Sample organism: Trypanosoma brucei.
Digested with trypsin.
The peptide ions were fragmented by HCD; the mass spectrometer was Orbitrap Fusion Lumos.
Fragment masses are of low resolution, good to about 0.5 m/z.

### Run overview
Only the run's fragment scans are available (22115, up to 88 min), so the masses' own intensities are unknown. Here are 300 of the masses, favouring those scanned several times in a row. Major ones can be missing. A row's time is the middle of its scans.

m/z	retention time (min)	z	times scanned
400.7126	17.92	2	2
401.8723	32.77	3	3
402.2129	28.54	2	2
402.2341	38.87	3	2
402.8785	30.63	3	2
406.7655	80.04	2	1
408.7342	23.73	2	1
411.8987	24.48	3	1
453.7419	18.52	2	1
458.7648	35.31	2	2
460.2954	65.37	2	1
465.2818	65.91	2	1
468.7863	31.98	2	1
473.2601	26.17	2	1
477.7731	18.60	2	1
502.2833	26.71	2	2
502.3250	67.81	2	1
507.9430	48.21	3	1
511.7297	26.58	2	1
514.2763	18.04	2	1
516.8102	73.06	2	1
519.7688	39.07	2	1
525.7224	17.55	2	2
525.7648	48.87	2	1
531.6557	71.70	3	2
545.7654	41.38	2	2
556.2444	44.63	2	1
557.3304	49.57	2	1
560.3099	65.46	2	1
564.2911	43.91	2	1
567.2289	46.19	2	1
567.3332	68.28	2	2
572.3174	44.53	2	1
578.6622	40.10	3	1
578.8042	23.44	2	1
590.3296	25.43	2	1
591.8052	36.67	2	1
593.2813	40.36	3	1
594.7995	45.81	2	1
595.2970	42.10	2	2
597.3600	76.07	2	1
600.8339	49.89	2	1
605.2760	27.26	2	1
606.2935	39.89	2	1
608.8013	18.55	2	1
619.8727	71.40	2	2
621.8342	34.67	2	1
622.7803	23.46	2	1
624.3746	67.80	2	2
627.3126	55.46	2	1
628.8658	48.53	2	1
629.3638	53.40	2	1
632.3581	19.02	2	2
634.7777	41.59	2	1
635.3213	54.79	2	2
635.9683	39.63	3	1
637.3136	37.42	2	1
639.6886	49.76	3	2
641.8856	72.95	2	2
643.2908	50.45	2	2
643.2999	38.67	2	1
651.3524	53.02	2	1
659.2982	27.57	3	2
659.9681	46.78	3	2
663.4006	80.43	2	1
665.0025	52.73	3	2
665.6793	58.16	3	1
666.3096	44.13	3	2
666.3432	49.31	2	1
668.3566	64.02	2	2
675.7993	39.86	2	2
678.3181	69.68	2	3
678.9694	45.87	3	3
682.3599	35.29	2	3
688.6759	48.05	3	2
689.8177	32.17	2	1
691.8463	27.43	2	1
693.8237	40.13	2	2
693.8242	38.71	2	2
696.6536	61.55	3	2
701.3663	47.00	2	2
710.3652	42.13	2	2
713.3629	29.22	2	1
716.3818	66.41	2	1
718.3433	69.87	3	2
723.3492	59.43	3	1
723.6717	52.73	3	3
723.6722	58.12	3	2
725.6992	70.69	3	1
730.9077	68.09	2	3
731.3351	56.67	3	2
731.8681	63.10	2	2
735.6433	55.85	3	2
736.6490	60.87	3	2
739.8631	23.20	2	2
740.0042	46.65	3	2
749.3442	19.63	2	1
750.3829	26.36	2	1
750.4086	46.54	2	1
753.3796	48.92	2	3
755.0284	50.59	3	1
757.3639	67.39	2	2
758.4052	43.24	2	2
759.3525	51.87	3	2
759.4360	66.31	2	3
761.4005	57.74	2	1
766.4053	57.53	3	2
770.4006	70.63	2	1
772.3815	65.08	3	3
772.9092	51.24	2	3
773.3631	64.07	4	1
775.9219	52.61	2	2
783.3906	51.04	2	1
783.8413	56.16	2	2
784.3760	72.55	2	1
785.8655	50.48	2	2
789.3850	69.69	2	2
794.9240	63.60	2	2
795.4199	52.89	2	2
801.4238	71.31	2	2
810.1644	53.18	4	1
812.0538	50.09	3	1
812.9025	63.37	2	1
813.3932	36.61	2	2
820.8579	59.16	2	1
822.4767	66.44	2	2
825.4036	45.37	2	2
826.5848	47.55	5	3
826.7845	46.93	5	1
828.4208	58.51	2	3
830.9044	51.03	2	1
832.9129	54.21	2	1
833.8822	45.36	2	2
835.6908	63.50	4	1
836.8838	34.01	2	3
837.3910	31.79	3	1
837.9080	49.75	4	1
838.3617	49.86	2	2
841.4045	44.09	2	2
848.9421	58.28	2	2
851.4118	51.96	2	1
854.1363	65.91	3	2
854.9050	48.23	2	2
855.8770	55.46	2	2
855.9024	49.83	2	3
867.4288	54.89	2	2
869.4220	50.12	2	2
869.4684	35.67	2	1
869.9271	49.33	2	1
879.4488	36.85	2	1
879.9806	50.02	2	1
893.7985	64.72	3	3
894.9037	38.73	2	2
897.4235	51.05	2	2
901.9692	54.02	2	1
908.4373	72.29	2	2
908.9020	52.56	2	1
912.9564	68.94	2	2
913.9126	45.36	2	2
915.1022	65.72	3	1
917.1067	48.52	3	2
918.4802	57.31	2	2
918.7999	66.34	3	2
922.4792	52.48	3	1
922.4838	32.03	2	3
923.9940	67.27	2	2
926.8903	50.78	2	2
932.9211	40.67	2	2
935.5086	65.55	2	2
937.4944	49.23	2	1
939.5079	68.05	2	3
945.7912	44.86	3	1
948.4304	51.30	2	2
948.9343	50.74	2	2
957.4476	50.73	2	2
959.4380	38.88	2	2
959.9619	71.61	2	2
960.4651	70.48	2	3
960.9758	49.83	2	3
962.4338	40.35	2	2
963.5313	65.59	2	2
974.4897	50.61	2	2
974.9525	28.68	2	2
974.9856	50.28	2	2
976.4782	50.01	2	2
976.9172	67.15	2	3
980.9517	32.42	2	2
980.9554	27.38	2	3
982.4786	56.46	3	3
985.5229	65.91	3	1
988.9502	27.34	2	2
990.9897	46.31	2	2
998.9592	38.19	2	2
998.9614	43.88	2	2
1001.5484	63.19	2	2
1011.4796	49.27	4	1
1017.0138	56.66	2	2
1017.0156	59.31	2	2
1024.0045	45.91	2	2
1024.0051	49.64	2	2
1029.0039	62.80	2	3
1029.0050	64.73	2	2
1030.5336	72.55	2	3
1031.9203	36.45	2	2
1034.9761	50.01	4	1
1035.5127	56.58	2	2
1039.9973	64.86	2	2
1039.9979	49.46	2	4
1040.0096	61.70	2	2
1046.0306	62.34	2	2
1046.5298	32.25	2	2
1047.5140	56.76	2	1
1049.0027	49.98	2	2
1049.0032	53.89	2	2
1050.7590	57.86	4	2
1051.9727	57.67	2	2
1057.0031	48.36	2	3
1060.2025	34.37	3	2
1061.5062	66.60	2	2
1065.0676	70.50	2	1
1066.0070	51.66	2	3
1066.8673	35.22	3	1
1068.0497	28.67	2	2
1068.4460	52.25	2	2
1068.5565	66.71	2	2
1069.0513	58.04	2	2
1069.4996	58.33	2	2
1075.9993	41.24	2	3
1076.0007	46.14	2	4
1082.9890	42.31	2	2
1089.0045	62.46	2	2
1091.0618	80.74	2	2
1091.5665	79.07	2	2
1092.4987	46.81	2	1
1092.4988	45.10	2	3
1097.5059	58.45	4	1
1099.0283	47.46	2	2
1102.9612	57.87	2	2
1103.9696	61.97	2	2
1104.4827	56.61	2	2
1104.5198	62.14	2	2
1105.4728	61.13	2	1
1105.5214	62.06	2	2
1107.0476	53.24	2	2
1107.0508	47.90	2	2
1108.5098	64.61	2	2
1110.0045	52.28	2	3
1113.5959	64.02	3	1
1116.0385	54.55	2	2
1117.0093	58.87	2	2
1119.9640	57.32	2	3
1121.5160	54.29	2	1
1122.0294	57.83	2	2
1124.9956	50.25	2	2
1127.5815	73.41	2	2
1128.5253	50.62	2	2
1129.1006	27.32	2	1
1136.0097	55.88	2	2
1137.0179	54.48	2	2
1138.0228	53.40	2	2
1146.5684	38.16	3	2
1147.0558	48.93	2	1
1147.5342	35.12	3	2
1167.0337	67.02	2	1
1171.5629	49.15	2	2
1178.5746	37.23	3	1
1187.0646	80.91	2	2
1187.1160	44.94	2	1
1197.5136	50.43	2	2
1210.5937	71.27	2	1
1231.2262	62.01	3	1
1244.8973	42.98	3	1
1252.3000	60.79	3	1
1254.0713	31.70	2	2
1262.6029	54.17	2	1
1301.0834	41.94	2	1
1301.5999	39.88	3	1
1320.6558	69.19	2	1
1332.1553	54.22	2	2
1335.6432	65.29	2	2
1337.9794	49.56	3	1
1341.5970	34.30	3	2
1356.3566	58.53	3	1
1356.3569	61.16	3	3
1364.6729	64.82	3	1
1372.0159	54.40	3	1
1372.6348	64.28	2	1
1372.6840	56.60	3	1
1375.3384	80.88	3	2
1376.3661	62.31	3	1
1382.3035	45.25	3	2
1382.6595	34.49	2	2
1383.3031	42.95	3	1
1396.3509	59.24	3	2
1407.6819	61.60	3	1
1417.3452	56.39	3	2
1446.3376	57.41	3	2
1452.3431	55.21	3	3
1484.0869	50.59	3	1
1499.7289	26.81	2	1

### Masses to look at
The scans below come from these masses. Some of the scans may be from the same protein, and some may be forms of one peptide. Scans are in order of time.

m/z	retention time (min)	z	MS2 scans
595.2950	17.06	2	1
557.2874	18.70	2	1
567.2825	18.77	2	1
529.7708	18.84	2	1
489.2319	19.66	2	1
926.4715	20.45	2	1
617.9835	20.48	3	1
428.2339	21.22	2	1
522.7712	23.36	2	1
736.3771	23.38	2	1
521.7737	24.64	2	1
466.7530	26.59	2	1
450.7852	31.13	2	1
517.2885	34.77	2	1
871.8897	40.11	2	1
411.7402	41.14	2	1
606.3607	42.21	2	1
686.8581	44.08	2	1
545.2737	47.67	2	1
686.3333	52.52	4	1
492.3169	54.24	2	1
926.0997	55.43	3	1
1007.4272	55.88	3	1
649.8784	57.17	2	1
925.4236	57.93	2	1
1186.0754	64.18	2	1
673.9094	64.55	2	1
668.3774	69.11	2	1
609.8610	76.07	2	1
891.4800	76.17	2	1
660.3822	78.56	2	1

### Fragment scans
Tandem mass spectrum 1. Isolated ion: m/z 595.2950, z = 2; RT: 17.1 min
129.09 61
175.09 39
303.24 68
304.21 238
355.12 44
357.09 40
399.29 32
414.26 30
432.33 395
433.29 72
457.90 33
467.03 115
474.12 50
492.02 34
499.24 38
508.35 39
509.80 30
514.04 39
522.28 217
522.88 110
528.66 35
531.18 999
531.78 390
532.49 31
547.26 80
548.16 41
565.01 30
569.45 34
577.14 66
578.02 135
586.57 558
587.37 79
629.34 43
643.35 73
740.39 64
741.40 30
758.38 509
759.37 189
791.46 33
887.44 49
Rank 1: ELREDDERK
Conf.: 99%
Labelled peaks: 129.09: y1-18, 303.24: y2, 399.29: b3, 414.26: y3-18, 432.33: y3, 433.29: y3 isotope, 531.18: y8^2, 547.26: y4, 586.57: precursor-18^2, 643.35: b5, 740.39: b6-18, 758.38: b6, 759.37: b6 isotope, 791.46: y6, 887.44: b7

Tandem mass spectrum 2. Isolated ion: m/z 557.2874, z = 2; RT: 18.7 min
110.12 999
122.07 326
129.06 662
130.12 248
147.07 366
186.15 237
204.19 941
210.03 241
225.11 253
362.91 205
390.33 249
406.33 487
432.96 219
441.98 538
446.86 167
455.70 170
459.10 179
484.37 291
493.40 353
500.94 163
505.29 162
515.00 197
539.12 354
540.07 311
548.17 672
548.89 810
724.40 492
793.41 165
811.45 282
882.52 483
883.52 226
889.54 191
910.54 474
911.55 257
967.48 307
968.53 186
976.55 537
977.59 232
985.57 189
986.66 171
Rank 1: HSIRDDSVGK
Conf.: 99%
Labelled peaks: 129.06: y1-18, 147.07: y1, 186.15: y2-18, 204.19: y2, 225.11: b2, 362.91: b6^2, 390.33: y4, 406.33: b7^2, 484.37: b9^2, 505.29: y5, 548.17: precursor-18^2, 724.40: b6, 793.41: b7-18, 811.45: b7, 889.54: y8, 910.54: b8, 911.55: b8 isotope, 967.48: b9, 968.53: b9 isotope, 976.55: y9, 977.59: y9 isotope

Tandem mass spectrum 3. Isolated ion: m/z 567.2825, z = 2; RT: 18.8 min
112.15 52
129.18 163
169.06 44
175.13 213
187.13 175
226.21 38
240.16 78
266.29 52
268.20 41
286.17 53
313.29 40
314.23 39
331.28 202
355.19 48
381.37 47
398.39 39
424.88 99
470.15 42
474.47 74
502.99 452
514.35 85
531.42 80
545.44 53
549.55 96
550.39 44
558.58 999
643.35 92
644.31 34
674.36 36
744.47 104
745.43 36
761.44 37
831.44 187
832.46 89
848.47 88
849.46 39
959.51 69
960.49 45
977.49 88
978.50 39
Rank 1: EGVSTEAERR
Conf.: 99%
Labelled peaks: 169.06: b2-18, 175.13: y1, 187.13: b2, 268.20: b3-18, 286.17: b3, 313.29: y2-18, 331.28: y2, 355.19: b4-18, 381.37: y6^2, 424.88: y7^2, 502.99: y9^2, 514.35: y4-17, 531.42: y4, 558.58: precursor-18^2, 643.35: y5-17, 644.31: y5-17 isotope, 674.36: b7, 744.47: y6-17, 745.43: y6-17 isotope, 761.44: y6, 831.44: y7-17, 832.46: y7-17 isotope, 848.47: y7, 849.46: y7 isotope, 959.51: b9, 960.49: b9 isotope

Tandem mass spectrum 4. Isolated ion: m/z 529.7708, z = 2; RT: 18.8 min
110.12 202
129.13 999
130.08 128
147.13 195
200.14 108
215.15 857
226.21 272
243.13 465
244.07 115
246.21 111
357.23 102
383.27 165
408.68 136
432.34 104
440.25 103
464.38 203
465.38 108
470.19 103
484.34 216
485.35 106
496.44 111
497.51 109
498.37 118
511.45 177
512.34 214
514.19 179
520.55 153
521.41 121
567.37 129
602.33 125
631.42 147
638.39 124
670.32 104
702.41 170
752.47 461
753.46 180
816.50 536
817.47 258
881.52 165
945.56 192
Rank 1: LENAM[Oxidation]THVK
Conf.: 99%
Labelled peaks: 110.12: immonium H, 129.13: y1-18, 147.13: y1, 215.15: a2, 243.13: b2, 246.21: y2, 357.23: b3, 383.27: y3, 408.68: y7^2, 484.34: y4, 631.42: y5, 702.41: y6, 816.50: y7, 817.47: y7 isotope, 945.56: y8

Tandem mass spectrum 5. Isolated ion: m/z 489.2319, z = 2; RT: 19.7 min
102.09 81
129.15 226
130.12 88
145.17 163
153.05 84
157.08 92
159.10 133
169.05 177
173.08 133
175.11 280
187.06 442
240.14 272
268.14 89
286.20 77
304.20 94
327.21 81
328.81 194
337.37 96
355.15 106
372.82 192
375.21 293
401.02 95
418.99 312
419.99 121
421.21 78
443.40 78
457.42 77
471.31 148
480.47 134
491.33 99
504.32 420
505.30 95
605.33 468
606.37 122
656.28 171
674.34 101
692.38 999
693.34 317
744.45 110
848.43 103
Compared with scan 3, this peptide measures about 156.10 Da lighter. Recurring here: scan 3's b2, b7 and y1. Moved by the same mass: that scan's y4 to 375.21 (y3 here), y6 to 605.33 (y5 here), y7 to 692.38 (y6 here).
Rank 1: EGVSTEAER
Conf.: 99%
Labelled peaks: 102.09: a1, 157.08: y1-18, 159.10: a2, 169.05: b2-18, 175.11: y1, 187.06: b2, 268.14: b3-18, 304.20: y2, 355.15: b4-18, 375.21: y3, 480.47: precursor-18^2, 504.32: y4, 505.30: y4 isotope, 605.33: y5, 606.37: y5 isotope, 656.28: b7-18, 674.34: b7, 692.38: y6, 693.34: y6 isotope, 848.43: y8

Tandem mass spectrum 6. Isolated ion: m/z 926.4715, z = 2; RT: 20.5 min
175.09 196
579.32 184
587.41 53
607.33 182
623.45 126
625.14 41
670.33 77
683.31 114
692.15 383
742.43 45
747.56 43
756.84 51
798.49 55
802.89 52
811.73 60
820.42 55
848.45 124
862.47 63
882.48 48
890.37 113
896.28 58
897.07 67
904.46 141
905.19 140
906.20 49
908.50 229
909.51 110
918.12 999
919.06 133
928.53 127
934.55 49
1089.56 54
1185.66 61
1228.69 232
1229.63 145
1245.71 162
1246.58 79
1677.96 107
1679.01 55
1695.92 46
Rank 1: VLQEHPTETTEQQRR
Conf.: 99%
Labelled peaks: 175.09: y1, 579.32: a5, 587.41: y4, 607.33: b5, 623.45: y10^2, 683.31: y11-18^2 or y11-17^2, 692.15: y11^2, 747.56: y12-18^2, 756.84: y12^2, 820.42: y13^2, 934.55: b8, 1228.69: y10-17, 1229.63: y10-17 isotope, 1245.71: y10, 1246.58: y10 isotope, 1677.96: b14, 1679.01: b14 isotope

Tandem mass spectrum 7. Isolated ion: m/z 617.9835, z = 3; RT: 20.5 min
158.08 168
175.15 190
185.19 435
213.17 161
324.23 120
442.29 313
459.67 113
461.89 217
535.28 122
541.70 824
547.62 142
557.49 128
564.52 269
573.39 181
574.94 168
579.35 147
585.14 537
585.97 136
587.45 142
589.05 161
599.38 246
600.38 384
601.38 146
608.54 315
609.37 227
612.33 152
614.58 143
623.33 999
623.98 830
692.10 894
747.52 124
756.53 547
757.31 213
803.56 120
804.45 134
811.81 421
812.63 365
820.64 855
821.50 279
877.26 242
Same neutral mass as scan 6, in a different charge state and at about the same time. The peaks in common include scan 6's y1, y4, y10^2, y11^2, y12^2 and y13^2.
Rank 1: VLQEHPTETTEQQRR
Conf.: 99%
Labelled peaks: 158.08: y1-17, 175.15: y1, 185.19: a2, 213.17: b2, 324.23: b3-17, 442.29: y3-17 or a4, 459.67: y7^2, 461.89: y11^3, 547.62: y13^3, 574.94: y9^2, 585.14: y14^3, 587.45: y4, 612.33: precursor-18^3, 623.33: y10^2, 692.10: y11^2, 747.52: y12-18^2, 756.53: y12^2, 820.64: y13^2, 877.26: y14^2

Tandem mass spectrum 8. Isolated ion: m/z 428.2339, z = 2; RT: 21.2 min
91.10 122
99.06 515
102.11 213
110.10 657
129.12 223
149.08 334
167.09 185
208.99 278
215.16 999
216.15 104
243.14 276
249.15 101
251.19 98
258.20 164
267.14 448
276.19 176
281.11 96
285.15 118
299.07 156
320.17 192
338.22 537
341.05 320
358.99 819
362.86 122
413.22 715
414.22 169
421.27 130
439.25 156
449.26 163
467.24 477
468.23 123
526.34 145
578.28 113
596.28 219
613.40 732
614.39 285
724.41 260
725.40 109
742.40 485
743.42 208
Rank 1: LESLHEK
Conf.: 95%
Labelled peaks: 110.10: immonium H, 129.12: y1-18, 215.16: a2, 243.14: b2, 258.20: y2-18, 276.19: y2, 413.22: y3, 414.22: y3 isotope, 526.34: y4, 596.28: y5-17, 613.40: y5, 614.39: y5 isotope, 724.41: y6-18, 742.40: y6, 743.42: y6 isotope

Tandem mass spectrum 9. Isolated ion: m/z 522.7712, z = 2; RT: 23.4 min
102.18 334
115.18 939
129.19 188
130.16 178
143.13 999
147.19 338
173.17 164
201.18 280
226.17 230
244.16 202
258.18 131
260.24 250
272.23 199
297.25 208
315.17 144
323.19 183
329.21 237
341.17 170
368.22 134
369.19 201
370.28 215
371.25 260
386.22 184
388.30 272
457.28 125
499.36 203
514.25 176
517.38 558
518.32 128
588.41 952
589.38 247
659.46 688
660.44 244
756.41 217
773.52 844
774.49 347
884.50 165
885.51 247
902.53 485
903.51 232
Rank 1: AAENAAEQIK
Conf.: 99%
Labelled peaks: 115.18: a2, 129.19: y1-18, 143.13: b2, 147.19: y1, 244.16: a3, 260.24: y2, 272.23: b3, 368.22: b4-18, 369.19: b4-17, 370.28: y3-18, 371.25: y3-17, 386.22: b4, 388.30: y3, 457.28: b5, 499.36: y4-18, 517.38: y4, 518.32: y4 isotope, 588.41: y5, 589.38: y5 isotope, 659.46: y6, 660.44: y6 isotope, 756.41: y7-17, 773.52: y7, 774.49: y7 isotope, 884.50: y8-18, 885.51: y8-17, 902.53: y8, 903.51: y8 isotope

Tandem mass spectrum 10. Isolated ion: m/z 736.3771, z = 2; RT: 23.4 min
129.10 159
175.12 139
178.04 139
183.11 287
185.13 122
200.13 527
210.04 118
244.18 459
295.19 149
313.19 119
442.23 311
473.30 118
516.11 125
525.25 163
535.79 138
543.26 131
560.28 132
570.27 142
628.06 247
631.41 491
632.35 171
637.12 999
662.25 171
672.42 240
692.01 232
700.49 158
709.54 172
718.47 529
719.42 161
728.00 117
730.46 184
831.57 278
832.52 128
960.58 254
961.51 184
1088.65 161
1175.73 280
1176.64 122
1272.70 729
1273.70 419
Rank 1: AQPSQETVGTSAAPK
Conf.: 99%
Labelled peaks: 129.10: y1-18, 183.11: b2-17, 200.13: b2, 244.18: y2, 473.30: y5, 628.06: y13-18^2, 631.41: y7, 632.35: y7 isotope, 637.12: y13^2, 692.01: y14-18^2, 730.46: y8, 831.57: y9, 832.52: y9 isotope, 960.58: y10, 961.51: y10 isotope, 1088.65: y11, 1175.73: y12, 1176.64: y12 isotope, 1272.70: y13, 1273.70: y13 isotope

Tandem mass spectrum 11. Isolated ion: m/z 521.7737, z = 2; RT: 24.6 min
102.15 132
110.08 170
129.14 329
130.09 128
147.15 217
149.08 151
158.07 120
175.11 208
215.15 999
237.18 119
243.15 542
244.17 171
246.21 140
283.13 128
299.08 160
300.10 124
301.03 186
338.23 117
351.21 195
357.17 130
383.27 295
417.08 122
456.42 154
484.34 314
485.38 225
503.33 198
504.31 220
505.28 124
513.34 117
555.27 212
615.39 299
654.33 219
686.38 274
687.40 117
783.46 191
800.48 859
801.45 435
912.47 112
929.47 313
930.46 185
Relative to scan 4, the neutral mass is about 15.99 Da lighter. The peaks in common include that scan's b2, b3, y1, y2, y3 and y4. Moved by the same mass: scan 4's y5 to 615.39, y6 to 686.38, y7 to 800.48, y8 to 929.47.
Rank 1: LENAMTHVK
Conf.: 99%
Labelled peaks: 110.08: immonium H, 129.14: y1-18, 147.15: y1, 215.15: a2, 243.15: b2, 246.21: y2, 357.17: b3, 383.27: y3, 456.42: y8-18^2, 484.34: y4, 615.39: y5, 686.38: y6, 687.40: y6 isotope, 783.46: y7-17, 800.48: y7, 801.45: y7 isotope, 912.47: y8-17, 929.47: y8, 930.46: y8 isotope

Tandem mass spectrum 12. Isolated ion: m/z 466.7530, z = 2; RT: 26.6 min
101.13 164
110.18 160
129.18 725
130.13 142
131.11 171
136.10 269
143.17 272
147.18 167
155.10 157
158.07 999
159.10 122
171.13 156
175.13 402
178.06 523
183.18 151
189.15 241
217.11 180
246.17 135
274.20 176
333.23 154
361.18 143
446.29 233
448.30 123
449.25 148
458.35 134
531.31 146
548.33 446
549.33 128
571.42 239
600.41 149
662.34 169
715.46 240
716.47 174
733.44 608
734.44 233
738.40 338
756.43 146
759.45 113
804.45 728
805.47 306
Rank 1: KAANPFER
Conf.: 99%
Labelled peaks: 101.13: a1, 175.13: y1, 183.18: b2-17, 531.31: y4-17, 548.33: y4, 549.33: y4 isotope, 662.34: y5, 733.44: y6, 734.44: y6 isotope, 804.45: y7, 805.47: y7 isotope

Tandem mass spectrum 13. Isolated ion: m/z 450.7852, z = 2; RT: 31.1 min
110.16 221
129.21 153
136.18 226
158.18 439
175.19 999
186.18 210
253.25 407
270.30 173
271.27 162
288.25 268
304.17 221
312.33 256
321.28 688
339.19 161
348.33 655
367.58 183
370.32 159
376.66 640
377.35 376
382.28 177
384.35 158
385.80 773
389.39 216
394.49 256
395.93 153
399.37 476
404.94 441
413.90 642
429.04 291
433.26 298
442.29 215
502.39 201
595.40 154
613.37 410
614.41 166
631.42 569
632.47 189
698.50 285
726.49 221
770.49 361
Rank 1: IREITLR
Conf.: 99%
Labelled peaks: 158.18: y1-17, 175.19: y1, 253.25: b2-17, 270.30: b2, 288.25: y2, 382.28: b3-17, 389.39: y3, 394.49: y6^2, 399.37: b3, 502.39: y4, 595.40: b5-18, 613.37: b5, 631.42: y5, 632.47: y5 isotope, 698.50: a6, 726.49: b6

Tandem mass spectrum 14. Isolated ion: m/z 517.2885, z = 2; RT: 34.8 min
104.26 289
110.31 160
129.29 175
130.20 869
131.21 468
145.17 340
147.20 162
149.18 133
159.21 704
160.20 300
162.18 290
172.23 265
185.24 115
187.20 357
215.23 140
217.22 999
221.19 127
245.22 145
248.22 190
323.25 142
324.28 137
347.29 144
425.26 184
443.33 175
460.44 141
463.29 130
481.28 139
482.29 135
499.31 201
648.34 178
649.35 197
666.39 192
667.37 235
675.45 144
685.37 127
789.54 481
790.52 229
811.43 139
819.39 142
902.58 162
Rank 1: MLNNTLVTK
Conf.: 95%
Labelled peaks: 130.20: y1-17, 147.20: y1, 217.22: a2, 245.22: b2, 248.22: y2, 347.29: y3, 460.44: y4, 675.45: y6, 789.54: y7, 790.52: y7 isotope, 902.58: y8

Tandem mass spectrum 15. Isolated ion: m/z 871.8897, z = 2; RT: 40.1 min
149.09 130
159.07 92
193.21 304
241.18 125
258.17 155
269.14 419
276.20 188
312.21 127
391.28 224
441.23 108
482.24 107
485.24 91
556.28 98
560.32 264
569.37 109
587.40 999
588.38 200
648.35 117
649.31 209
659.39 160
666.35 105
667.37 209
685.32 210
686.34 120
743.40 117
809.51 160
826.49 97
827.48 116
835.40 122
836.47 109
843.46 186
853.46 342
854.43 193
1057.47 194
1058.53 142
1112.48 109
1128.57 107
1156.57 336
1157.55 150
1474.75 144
Rank 1: HMTDAEWEGVPVDEK
Conf.: 99%
Labelled peaks: 159.07: immonium W, 241.18: a2, 258.17: y2-18, 269.14: b2, 276.20: y2, 391.28: y3, 485.24: b4, 556.28: b5, 569.37: y5-18, 587.40: y5, 588.38: y5 isotope, 667.37: b6-18, 685.32: b6, 743.40: y7, 853.46: b7-18, 854.43: b7-18 isotope, 1057.47: b9, 1058.53: y9, 1128.57: a10, 1156.57: b10, 1157.55: b10 isotope, 1474.75: y13

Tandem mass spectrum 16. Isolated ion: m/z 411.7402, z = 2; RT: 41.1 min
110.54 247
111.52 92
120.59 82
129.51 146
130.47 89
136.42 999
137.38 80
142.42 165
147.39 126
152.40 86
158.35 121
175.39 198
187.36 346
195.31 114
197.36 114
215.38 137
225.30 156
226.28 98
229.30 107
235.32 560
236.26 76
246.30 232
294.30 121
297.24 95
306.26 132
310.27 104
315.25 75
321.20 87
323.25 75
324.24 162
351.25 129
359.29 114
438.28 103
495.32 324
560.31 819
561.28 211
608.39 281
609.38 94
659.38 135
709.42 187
Rank 1: LTLGSGFK
Conf.: 99%
Labelled peaks: 187.36: a2, 294.30: y2, 310.27: b3-18, 351.25: y3, 438.28: y4, 495.32: y5, 608.39: y6, 609.38: y6 isotope, 709.42: y7

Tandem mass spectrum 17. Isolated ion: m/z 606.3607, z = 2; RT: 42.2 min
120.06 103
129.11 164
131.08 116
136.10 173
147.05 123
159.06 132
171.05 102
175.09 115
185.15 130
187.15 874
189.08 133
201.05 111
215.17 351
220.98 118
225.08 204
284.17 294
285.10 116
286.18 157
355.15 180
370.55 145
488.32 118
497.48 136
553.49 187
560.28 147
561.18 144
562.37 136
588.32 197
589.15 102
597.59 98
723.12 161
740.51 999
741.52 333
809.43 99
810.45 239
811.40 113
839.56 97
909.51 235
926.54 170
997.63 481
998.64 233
Rank 1: TIASVPLQQVR
Conf.: 99%
Labelled peaks: 175.09: y1, 187.15: a2, 215.17: b2, 286.18: b3, 355.15: b4-18, 597.59: precursor-18^2, 740.51: y6, 741.52: y6 isotope, 810.45: b8, 811.40: b8 isotope, 839.56: y7, 909.51: y8-17, 926.54: y8, 997.63: y9, 998.64: y9 isotope

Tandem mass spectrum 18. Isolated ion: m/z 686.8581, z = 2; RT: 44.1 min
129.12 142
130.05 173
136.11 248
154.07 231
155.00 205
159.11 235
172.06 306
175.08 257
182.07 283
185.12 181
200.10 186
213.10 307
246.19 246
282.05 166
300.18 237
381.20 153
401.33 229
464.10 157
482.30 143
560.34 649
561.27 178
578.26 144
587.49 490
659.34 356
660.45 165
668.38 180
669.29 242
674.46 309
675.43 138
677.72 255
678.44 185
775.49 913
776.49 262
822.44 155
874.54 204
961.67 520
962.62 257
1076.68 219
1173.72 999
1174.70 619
Rank 1: QAPDSVTSADLLR
Conf.: 99%
Labelled peaks: 172.06: a2, 175.08: y1, 182.07: b2-18, 200.10: b2, 401.33: y3, 482.30: b5-17, 587.49: y5 or y11^2, 674.46: y6, 675.43: y6 isotope, 775.49: y7, 776.49: y7 isotope, 874.54: y8, 961.67: y9, 962.62: y9 isotope, 1076.68: y10, 1173.72: y11, 1174.70: y11 isotope

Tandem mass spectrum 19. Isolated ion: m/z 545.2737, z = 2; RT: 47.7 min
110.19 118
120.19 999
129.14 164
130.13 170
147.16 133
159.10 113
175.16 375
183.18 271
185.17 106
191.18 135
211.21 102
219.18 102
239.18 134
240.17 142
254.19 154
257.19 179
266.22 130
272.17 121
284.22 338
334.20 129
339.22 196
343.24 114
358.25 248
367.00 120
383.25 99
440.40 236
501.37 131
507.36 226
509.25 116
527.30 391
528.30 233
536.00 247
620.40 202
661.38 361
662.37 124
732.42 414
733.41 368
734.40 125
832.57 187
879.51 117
Rank 1: [Gln->pyro-Glu]-QVFADYVHK
Conf.: 99%
Labelled peaks: 110.19: immonium H, 120.19: immonium F, 129.14: y1-18, 130.13: y1-17, 147.16: y1, 183.18: a2, 211.21: b2, 266.22: y2-18, 284.22: y2, 358.25: b3, 367.00: y6^2, 383.25: y3, 440.40: y7^2, 527.30: b5-17, 661.38: y5, 662.37: y5 isotope, 732.42: y6, 879.51: y7

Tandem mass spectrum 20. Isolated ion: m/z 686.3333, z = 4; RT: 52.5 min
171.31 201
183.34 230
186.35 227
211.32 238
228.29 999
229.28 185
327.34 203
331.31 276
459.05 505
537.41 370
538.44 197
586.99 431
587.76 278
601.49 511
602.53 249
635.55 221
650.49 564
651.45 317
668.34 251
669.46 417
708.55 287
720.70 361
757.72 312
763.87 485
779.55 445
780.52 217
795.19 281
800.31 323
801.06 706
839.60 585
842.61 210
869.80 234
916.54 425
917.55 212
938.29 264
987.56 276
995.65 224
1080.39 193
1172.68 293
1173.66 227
Rank 1: INVQEGINHDNC[Carbamidomethyl]LTFAHELGFTGR
Conf.: 90%
Labelled peaks: 228.29: b2, 327.34: b3, 459.05: y8^2, 537.41: y5, 650.49: y6, 651.45: y6 isotope, 720.70: y19^3, 779.55: y7, 780.52: y7 isotope, 869.80: y15^2 or b15-18^2, 916.54: y8, 917.55: y8 isotope, 938.29: y16^2, 987.56: y9, 1080.39: y19^2

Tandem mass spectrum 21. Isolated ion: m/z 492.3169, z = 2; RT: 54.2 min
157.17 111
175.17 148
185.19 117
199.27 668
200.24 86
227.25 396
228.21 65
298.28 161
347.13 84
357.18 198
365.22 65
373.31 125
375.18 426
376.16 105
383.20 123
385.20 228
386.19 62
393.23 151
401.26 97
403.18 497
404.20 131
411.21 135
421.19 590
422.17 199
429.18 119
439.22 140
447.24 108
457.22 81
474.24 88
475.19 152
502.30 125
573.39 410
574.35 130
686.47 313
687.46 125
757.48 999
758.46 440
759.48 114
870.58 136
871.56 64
Rank 1: LLALAEVVR
Conf.: 99%
Labelled peaks: 157.17: y1-18, 175.17: y1, 199.27: a2, 227.25: b2, 298.28: b3, 373.31: y3, 393.23: b4-18, 411.21: b4, 502.30: y4, 573.39: y5, 574.35: y5 isotope, 686.47: y6, 687.46: y6 isotope, 757.48: y7, 758.46: y7 isotope, 870.58: y8, 871.56: y8 isotope

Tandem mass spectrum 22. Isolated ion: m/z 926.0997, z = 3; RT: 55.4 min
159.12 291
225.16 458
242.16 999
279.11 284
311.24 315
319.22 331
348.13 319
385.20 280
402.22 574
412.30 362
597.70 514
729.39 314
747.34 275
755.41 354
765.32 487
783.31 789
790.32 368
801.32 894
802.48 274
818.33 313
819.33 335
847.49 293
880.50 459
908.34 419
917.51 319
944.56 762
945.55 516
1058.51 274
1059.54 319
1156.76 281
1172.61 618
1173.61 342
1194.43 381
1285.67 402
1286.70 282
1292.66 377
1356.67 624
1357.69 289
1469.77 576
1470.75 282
Rank 1: LQC[Carbamidomethyl]WGNASNYLLALNNPC[Carbamidomethyl]M[Oxidation]QHQK
Conf.: 99%
Labelled peaks: 159.12: immonium W, 225.16: b2-17, 242.16: b2, 385.20: b3-17, 402.22: b3, 412.30: y3, 847.49: y6, 944.56: y7, 945.55: y7 isotope, 1058.51: y8, 1172.61: y9, 1173.61: y9 isotope, 1194.43: b10, 1285.67: y10, 1286.70: y10 isotope, 1356.67: y11, 1357.69: y11 isotope, 1469.77: y12, 1470.75: y12 isotope

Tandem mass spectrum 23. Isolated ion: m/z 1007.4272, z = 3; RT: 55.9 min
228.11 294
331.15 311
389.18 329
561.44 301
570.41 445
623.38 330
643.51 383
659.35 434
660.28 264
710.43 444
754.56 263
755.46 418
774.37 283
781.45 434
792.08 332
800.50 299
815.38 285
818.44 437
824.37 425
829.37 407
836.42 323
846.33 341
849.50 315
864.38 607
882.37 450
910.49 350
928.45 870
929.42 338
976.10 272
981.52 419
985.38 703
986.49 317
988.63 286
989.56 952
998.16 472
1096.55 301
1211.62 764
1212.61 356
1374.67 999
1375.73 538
Rank 1: TEGDHC[Carbamidomethyl]EVGPGM[Oxidation]FNVYDDAEASSLFEK
Conf.: 98%
Labelled peaks: 570.41: b11^2, 623.38: y5, 710.43: y6, 774.37: b14^2, 781.45: y7, 829.37: b7, 910.49: y8, 928.45: b8, 929.42: b8 isotope, 981.52: y9, 985.38: b9, 986.49: b9 isotope, 1096.55: y10, 1211.62: y11, 1212.61: y11 isotope, 1374.67: y12, 1375.73: y12 isotope

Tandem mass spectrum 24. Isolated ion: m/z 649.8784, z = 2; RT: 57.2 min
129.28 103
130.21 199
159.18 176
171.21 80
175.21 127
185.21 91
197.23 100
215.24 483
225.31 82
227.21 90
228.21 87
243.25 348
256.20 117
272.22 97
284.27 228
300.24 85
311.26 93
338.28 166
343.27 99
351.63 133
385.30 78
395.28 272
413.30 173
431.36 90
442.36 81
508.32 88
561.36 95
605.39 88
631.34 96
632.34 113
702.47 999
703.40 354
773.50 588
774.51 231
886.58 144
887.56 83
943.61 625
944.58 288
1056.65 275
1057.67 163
Rank 1: ELLGLAPYVAPR
Conf.: 99%
Labelled peaks: 175.21: y1, 215.24: a2, 225.31: b2-18, 243.25: b2, 272.22: y2, 338.28: b3-18, 343.27: y3, 385.30: a4, 395.28: b4-18, 413.30: b4, 442.36: y4, 508.32: b5-18, 605.39: y5, 702.47: y6, 703.40: y6 isotope, 773.50: y7, 774.51: y7 isotope, 886.58: y8, 887.56: y8 isotope, 943.61: y9, 944.58: y9 isotope, 1056.65: y10, 1057.67: y10 isotope

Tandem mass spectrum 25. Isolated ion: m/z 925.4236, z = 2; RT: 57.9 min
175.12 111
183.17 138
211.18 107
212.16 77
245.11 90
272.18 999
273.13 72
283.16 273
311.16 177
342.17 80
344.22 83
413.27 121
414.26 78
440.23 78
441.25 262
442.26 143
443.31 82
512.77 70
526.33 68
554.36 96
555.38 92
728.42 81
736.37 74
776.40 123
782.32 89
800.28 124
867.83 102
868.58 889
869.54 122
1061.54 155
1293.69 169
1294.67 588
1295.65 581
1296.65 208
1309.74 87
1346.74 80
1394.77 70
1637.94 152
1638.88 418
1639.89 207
Rank 1: YFETTM[Oxidation]ADVFELDPR
Conf.: 99%
Labelled peaks: 175.12: y1, 272.18: y2, 283.16: a2, 311.16: b2, 440.23: b3, 776.40: y6, 1061.54: y9, 1309.74: y11

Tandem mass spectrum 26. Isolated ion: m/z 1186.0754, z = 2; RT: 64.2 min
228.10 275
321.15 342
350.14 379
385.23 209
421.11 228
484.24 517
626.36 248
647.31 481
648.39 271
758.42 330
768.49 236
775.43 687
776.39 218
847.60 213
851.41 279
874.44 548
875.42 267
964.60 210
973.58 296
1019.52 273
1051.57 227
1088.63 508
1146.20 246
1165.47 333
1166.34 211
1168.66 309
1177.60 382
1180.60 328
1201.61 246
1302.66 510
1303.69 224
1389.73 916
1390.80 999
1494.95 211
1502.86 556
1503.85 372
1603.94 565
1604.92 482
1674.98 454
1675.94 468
Rank 1: LYSM[Oxidation]DAATLSTLDVVQYYSSK
Conf.: 99%
Labelled peaks: 321.15: y3, 484.24: y4, 626.36: b5, 647.31: y5, 648.39: y5 isotope, 758.42: y6-17, 768.49: b7, 775.43: y6, 776.39: y6 isotope, 851.41: b8-18, 874.44: y7, 875.42: y7 isotope, 964.60: b9-18, 973.58: y8, 1051.57: b10-18, 1088.63: y9, 1201.61: y10, 1302.66: y11, 1303.69: y11 isotope, 1389.73: y12, 1390.80: y12 isotope, 1502.86: y13, 1503.85: y13 isotope, 1603.94: y14, 1604.92: y14 isotope, 1674.98: y15, 1675.94: y15 isotope

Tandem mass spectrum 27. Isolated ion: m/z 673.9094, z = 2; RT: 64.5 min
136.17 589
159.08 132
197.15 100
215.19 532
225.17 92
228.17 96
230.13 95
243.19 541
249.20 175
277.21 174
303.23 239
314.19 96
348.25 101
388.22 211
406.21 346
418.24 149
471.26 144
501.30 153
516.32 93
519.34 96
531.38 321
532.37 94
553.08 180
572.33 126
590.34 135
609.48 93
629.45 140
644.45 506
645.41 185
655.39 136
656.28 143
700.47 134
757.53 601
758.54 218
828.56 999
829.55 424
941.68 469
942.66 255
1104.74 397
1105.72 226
Rank 1: ELYLALLLDRK
Conf.: 99%
Labelled peaks: 136.17: immonium Y, 215.19: a2, 225.17: b2-18, 243.19: b2, 303.23: y2, 388.22: b3-18, 406.21: b3, 418.24: y3, 471.26: y8^2, 501.30: b4-18, 519.34: b4, 531.38: y4, 532.37: y4 isotope, 553.08: y9^2, 572.33: b5-18, 590.34: b5, 609.48: y10^2, 644.45: y5, 645.41: y5 isotope, 757.53: y6, 758.54: y6 isotope, 828.56: y7, 829.55: y7 isotope, 941.68: y8, 942.66: y8 isotope, 1104.74: y9, 1105.72: y9 isotope

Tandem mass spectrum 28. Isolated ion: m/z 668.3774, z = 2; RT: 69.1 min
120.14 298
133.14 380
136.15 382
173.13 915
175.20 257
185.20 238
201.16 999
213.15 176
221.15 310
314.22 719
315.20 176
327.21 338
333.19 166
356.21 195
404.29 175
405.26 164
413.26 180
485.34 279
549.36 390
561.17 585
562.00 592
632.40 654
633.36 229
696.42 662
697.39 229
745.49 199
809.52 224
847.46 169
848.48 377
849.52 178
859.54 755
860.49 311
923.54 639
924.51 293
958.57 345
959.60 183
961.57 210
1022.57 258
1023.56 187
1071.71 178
Rank 1: SILVNIFGGIM[Oxidation]R
Conf.: 99%
Labelled peaks: 120.14: immonium F, 173.13: a2, 175.20: y1, 201.16: b2, 314.22: b3, 413.26: b4, 549.36: y5, 696.42: y6, 697.39: y6 isotope, 809.52: y7, 923.54: y8, 924.51: y8 isotope, 1022.57: y9, 1023.56: y9 isotope

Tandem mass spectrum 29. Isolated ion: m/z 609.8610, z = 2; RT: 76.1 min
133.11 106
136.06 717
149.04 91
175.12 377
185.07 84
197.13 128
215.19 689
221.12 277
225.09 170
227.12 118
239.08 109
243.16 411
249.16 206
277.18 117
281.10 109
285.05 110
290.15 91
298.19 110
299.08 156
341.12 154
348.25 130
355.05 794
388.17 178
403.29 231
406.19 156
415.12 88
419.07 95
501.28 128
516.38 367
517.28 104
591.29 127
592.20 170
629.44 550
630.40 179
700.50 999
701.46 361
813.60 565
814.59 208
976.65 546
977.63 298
Compared with scan 27, the neutral mass is about 128.10 Da lighter. Recurring here: that scan's b2 and b3. Shifted by that mass: that scan's y2 to 175.12 (y1 here), y3 to 290.15 (y2 here), y4 to 403.29 (y3 here), y5 to 516.38 (y4 here), y6 to 629.44 (y5 here).
Rank 1: ELYLALLLDR
Conf.: 99%
Labelled peaks: 136.06: immonium Y, 175.12: y1, 215.19: a2, 225.09: b2-18, 243.16: b2, 290.15: y2, 388.17: b3-18, 403.29: y3, 406.19: b3, 501.28: b4-18, 516.38: y4, 517.28: y4 isotope, 629.44: y5, 630.40: y5 isotope, 700.50: y6, 701.46: y6 isotope, 813.60: y7, 814.59: y7 isotope, 976.65: y8, 977.63: y8 isotope

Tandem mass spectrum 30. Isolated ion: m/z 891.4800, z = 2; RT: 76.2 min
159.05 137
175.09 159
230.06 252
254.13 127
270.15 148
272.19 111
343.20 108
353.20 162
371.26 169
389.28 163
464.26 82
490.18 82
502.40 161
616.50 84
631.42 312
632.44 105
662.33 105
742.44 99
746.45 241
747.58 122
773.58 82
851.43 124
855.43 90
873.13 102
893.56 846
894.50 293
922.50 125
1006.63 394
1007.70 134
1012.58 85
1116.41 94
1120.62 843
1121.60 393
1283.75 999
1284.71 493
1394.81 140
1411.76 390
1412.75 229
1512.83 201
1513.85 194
Rank 1: VGLTQYNIFDELTLR
Conf.: 99%
Labelled peaks: 175.09: y1, 270.15: b3, 343.20: a4, 353.20: b4-18, 371.26: b4, 389.28: y3, 502.40: y4, 631.42: y5, 632.44: y5 isotope, 662.33: b6, 746.45: y6, 747.58: y6 isotope, 893.56: y7, 894.50: y7 isotope, 1006.63: y8, 1007.70: y8 isotope, 1120.62: y9, 1121.60: y9 isotope, 1283.75: y10, 1284.71: y10 isotope, 1394.81: y11-17, 1411.76: y11, 1412.75: y11 isotope, 1512.83: y12, 1513.85: y12 isotope

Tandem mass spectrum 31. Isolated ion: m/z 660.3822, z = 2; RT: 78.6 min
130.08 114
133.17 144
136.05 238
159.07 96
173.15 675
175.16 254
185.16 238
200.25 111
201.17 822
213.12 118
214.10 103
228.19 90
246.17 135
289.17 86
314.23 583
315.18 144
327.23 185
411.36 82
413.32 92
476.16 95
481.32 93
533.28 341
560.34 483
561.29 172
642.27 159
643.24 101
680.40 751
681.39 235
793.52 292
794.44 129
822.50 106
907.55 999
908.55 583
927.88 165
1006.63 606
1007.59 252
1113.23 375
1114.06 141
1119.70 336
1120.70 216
Relative to scan 28, this peptide measures about 15.99 Da lighter. The peaks in common include that scan's b2, b3, b4 and y1. Shifted by that mass: that scan's y5 to 533.28, y6 to 680.40, y7 to 793.52, y8 to 907.55, y9 to 1006.63.
Rank 1: SILVNIFGGIMR
Conf.: 99%
Labelled peaks: 173.15: a2, 175.16: y1, 201.17: b2, 289.17: y2-17, 314.23: b3, 413.32: b4, 476.16: y4, 533.28: y5, 560.34: y10^2, 680.40: y6, 681.39: y6 isotope, 793.52: y7, 794.44: y7 isotope, 907.55: y8, 908.55: y8 isotope, 1006.63: y9, 1007.59: y9 isotope, 1119.70: y10, 1120.70: y10 isotope

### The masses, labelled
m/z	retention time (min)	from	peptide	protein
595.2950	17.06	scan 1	ELREDDERK	Kinteoplast poly(A) polymerase complex 1 subunit (Q381K1)
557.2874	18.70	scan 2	HSIRDDSVGK	Tb04.26G5.620
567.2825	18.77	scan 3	EGVSTEAERR	Kinteoplast poly(A) polymerase complex 1 subunit (Q381K1)
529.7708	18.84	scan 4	LENAM[Oxidation]THVK	Kinteoplast poly(A) polymerase complex 1 subunit (Q381K1)
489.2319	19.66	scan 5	EGVSTEAER	Kinteoplast poly(A) polymerase complex 1 subunit (Q381K1)
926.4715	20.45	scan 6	VLQEHPTETTEQQRR	Kinteoplast poly(A) polymerase complex 1 subunit (Q381K1)
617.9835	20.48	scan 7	VLQEHPTETTEQQRR	Kinteoplast poly(A) polymerase complex 1 subunit (Q381K1)
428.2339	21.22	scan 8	LESLHEK	Kinteoplast poly(A) polymerase complex 1 subunit (Q381K1)
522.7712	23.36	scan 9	AAENAAEQIK	Succinate--CoA ligase [ADP-forming] subunit beta, mitochondrial (Q38AM2)
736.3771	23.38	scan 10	AQPSQETVGTSAAPK	Uncharacterized protein (Q38EV0)
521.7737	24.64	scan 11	LENAMTHVK	Kinteoplast poly(A) polymerase complex 1 subunit (Q381K1)
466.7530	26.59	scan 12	KAANPFER	Kinteoplast poly(A) polymerase complex 1 subunit (Q381K1)
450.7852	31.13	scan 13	IREITLR	Kinteoplast poly(A) polymerase complex 1 subunit (Q381K1)
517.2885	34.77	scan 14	MLNNTLVTK	Succinate--CoA ligase [ADP-forming] subunit beta, mitochondrial (Q38AM2)
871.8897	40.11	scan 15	HMTDAEWEGVPVDEK	Kinteoplast poly(A) polymerase complex 1 subunit (Q381K1)
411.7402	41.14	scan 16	LTLGSGFK	Kinteoplast poly(A) polymerase complex 1 subunit (Q381K1)
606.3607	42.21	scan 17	TIASVPLQQVR	RNA-editing substrate-binding complex 6 protein domain-containing protein (Q389X9)
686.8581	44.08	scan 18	QAPDSVTSADLLR	Tb05.28F8.480
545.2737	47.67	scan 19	[Gln->pyro-Glu]-QVFADYVHK	Kinteoplast poly(A) polymerase complex 1 subunit (Q381K1)
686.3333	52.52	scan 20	INVQEGINHDNC[Carbamidomethyl]LTFAHELGFTGR	Succinate--CoA ligase [ADP-forming] subunit beta, mitochondrial (Q38AM2)
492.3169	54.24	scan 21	LLALAEVVR	Tb07.27E10.630
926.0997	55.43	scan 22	LQC[Carbamidomethyl]WGNASNYLLALNNPC[Carbamidomethyl]M[Oxidation]QHQK	Tb07.27E10.630
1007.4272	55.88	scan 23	TEGDHC[Carbamidomethyl]EVGPGM[Oxidation]FNVYDDAEASSLFEK	Kinteoplast poly(A) polymerase complex 1 subunit (Q381K1)
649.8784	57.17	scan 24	ELLGLAPYVAPR	Uncharacterized protein (Q38EV0)
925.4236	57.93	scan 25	YFETTM[Oxidation]ADVFELDPR	Kinteoplast poly(A) polymerase complex 1 subunit (Q381K1)
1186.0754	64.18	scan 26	LYSM[Oxidation]DAATLSTLDVVQYYSSK	Kinteoplast poly(A) polymerase complex 1 subunit (Q381K1)
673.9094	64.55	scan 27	ELYLALLLDRK	Succinate--CoA ligase [ADP-forming] subunit beta, mitochondrial (Q38AM2)
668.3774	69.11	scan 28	SILVNIFGGIM[Oxidation]R	Succinate--CoA ligase [ADP-forming] subunit beta, mitochondrial (Q38AM2)
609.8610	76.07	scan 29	ELYLALLLDR	Succinate--CoA ligase [ADP-forming] subunit beta, mitochondrial (Q38AM2)
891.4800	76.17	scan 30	VGLTQYNIFDELTLR	RNA-editing substrate-binding complex 6 protein domain-containing protein (Q389X9)
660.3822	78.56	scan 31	SILVNIFGGIMR	Succinate--CoA ligase [ADP-forming] subunit beta, mitochondrial (Q38AM2)

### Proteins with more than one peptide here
- Scans 1, 3, 4, 5, 6, 7, 8, 11, 12, 13, 15, 16, 19, 23, 25 and 26: 14 peptides of Kinteoplast poly(A) polymerase complex 1 subunit (Tb11.01.7510, Q381K1). These scans cover residues 87-101, 111-125, 127-141, 189-206, 209-218, 328-335, 353-373, 459-465, 534-567 and 664-679 of its 754 residues.
- Scans 9, 14, 20, 27, 28, 29 and 31: 6 peptides of Succinate--CoA ligase [ADP-forming] subunit beta, mitochondrial (Tb10.6k15.3250, Q38AM2). These scans cover residues 191-199, 223-233, 265-298 and 429-440 of its 506 residues.
- Scans 10 and 24: 2 peptides of Uncharacterized protein (Tb09.160.4580, Q38EV0). These scans cover residues 124-150 of its 508 residues.
- Scans 17 and 30: 2 peptides of RNA-editing substrate-binding complex 6 protein domain-containing protein (Tb10.6k15.0310, Q389X9). These scans cover residues 87-97 and 735-749 of its 1024 residues.
- Scans 21 and 22: 2 peptides of Uncharacterized protein (Tb07.27E10.630, Q57ZF7). These scans cover residues 20-42 and 84-92 of its 746 residues.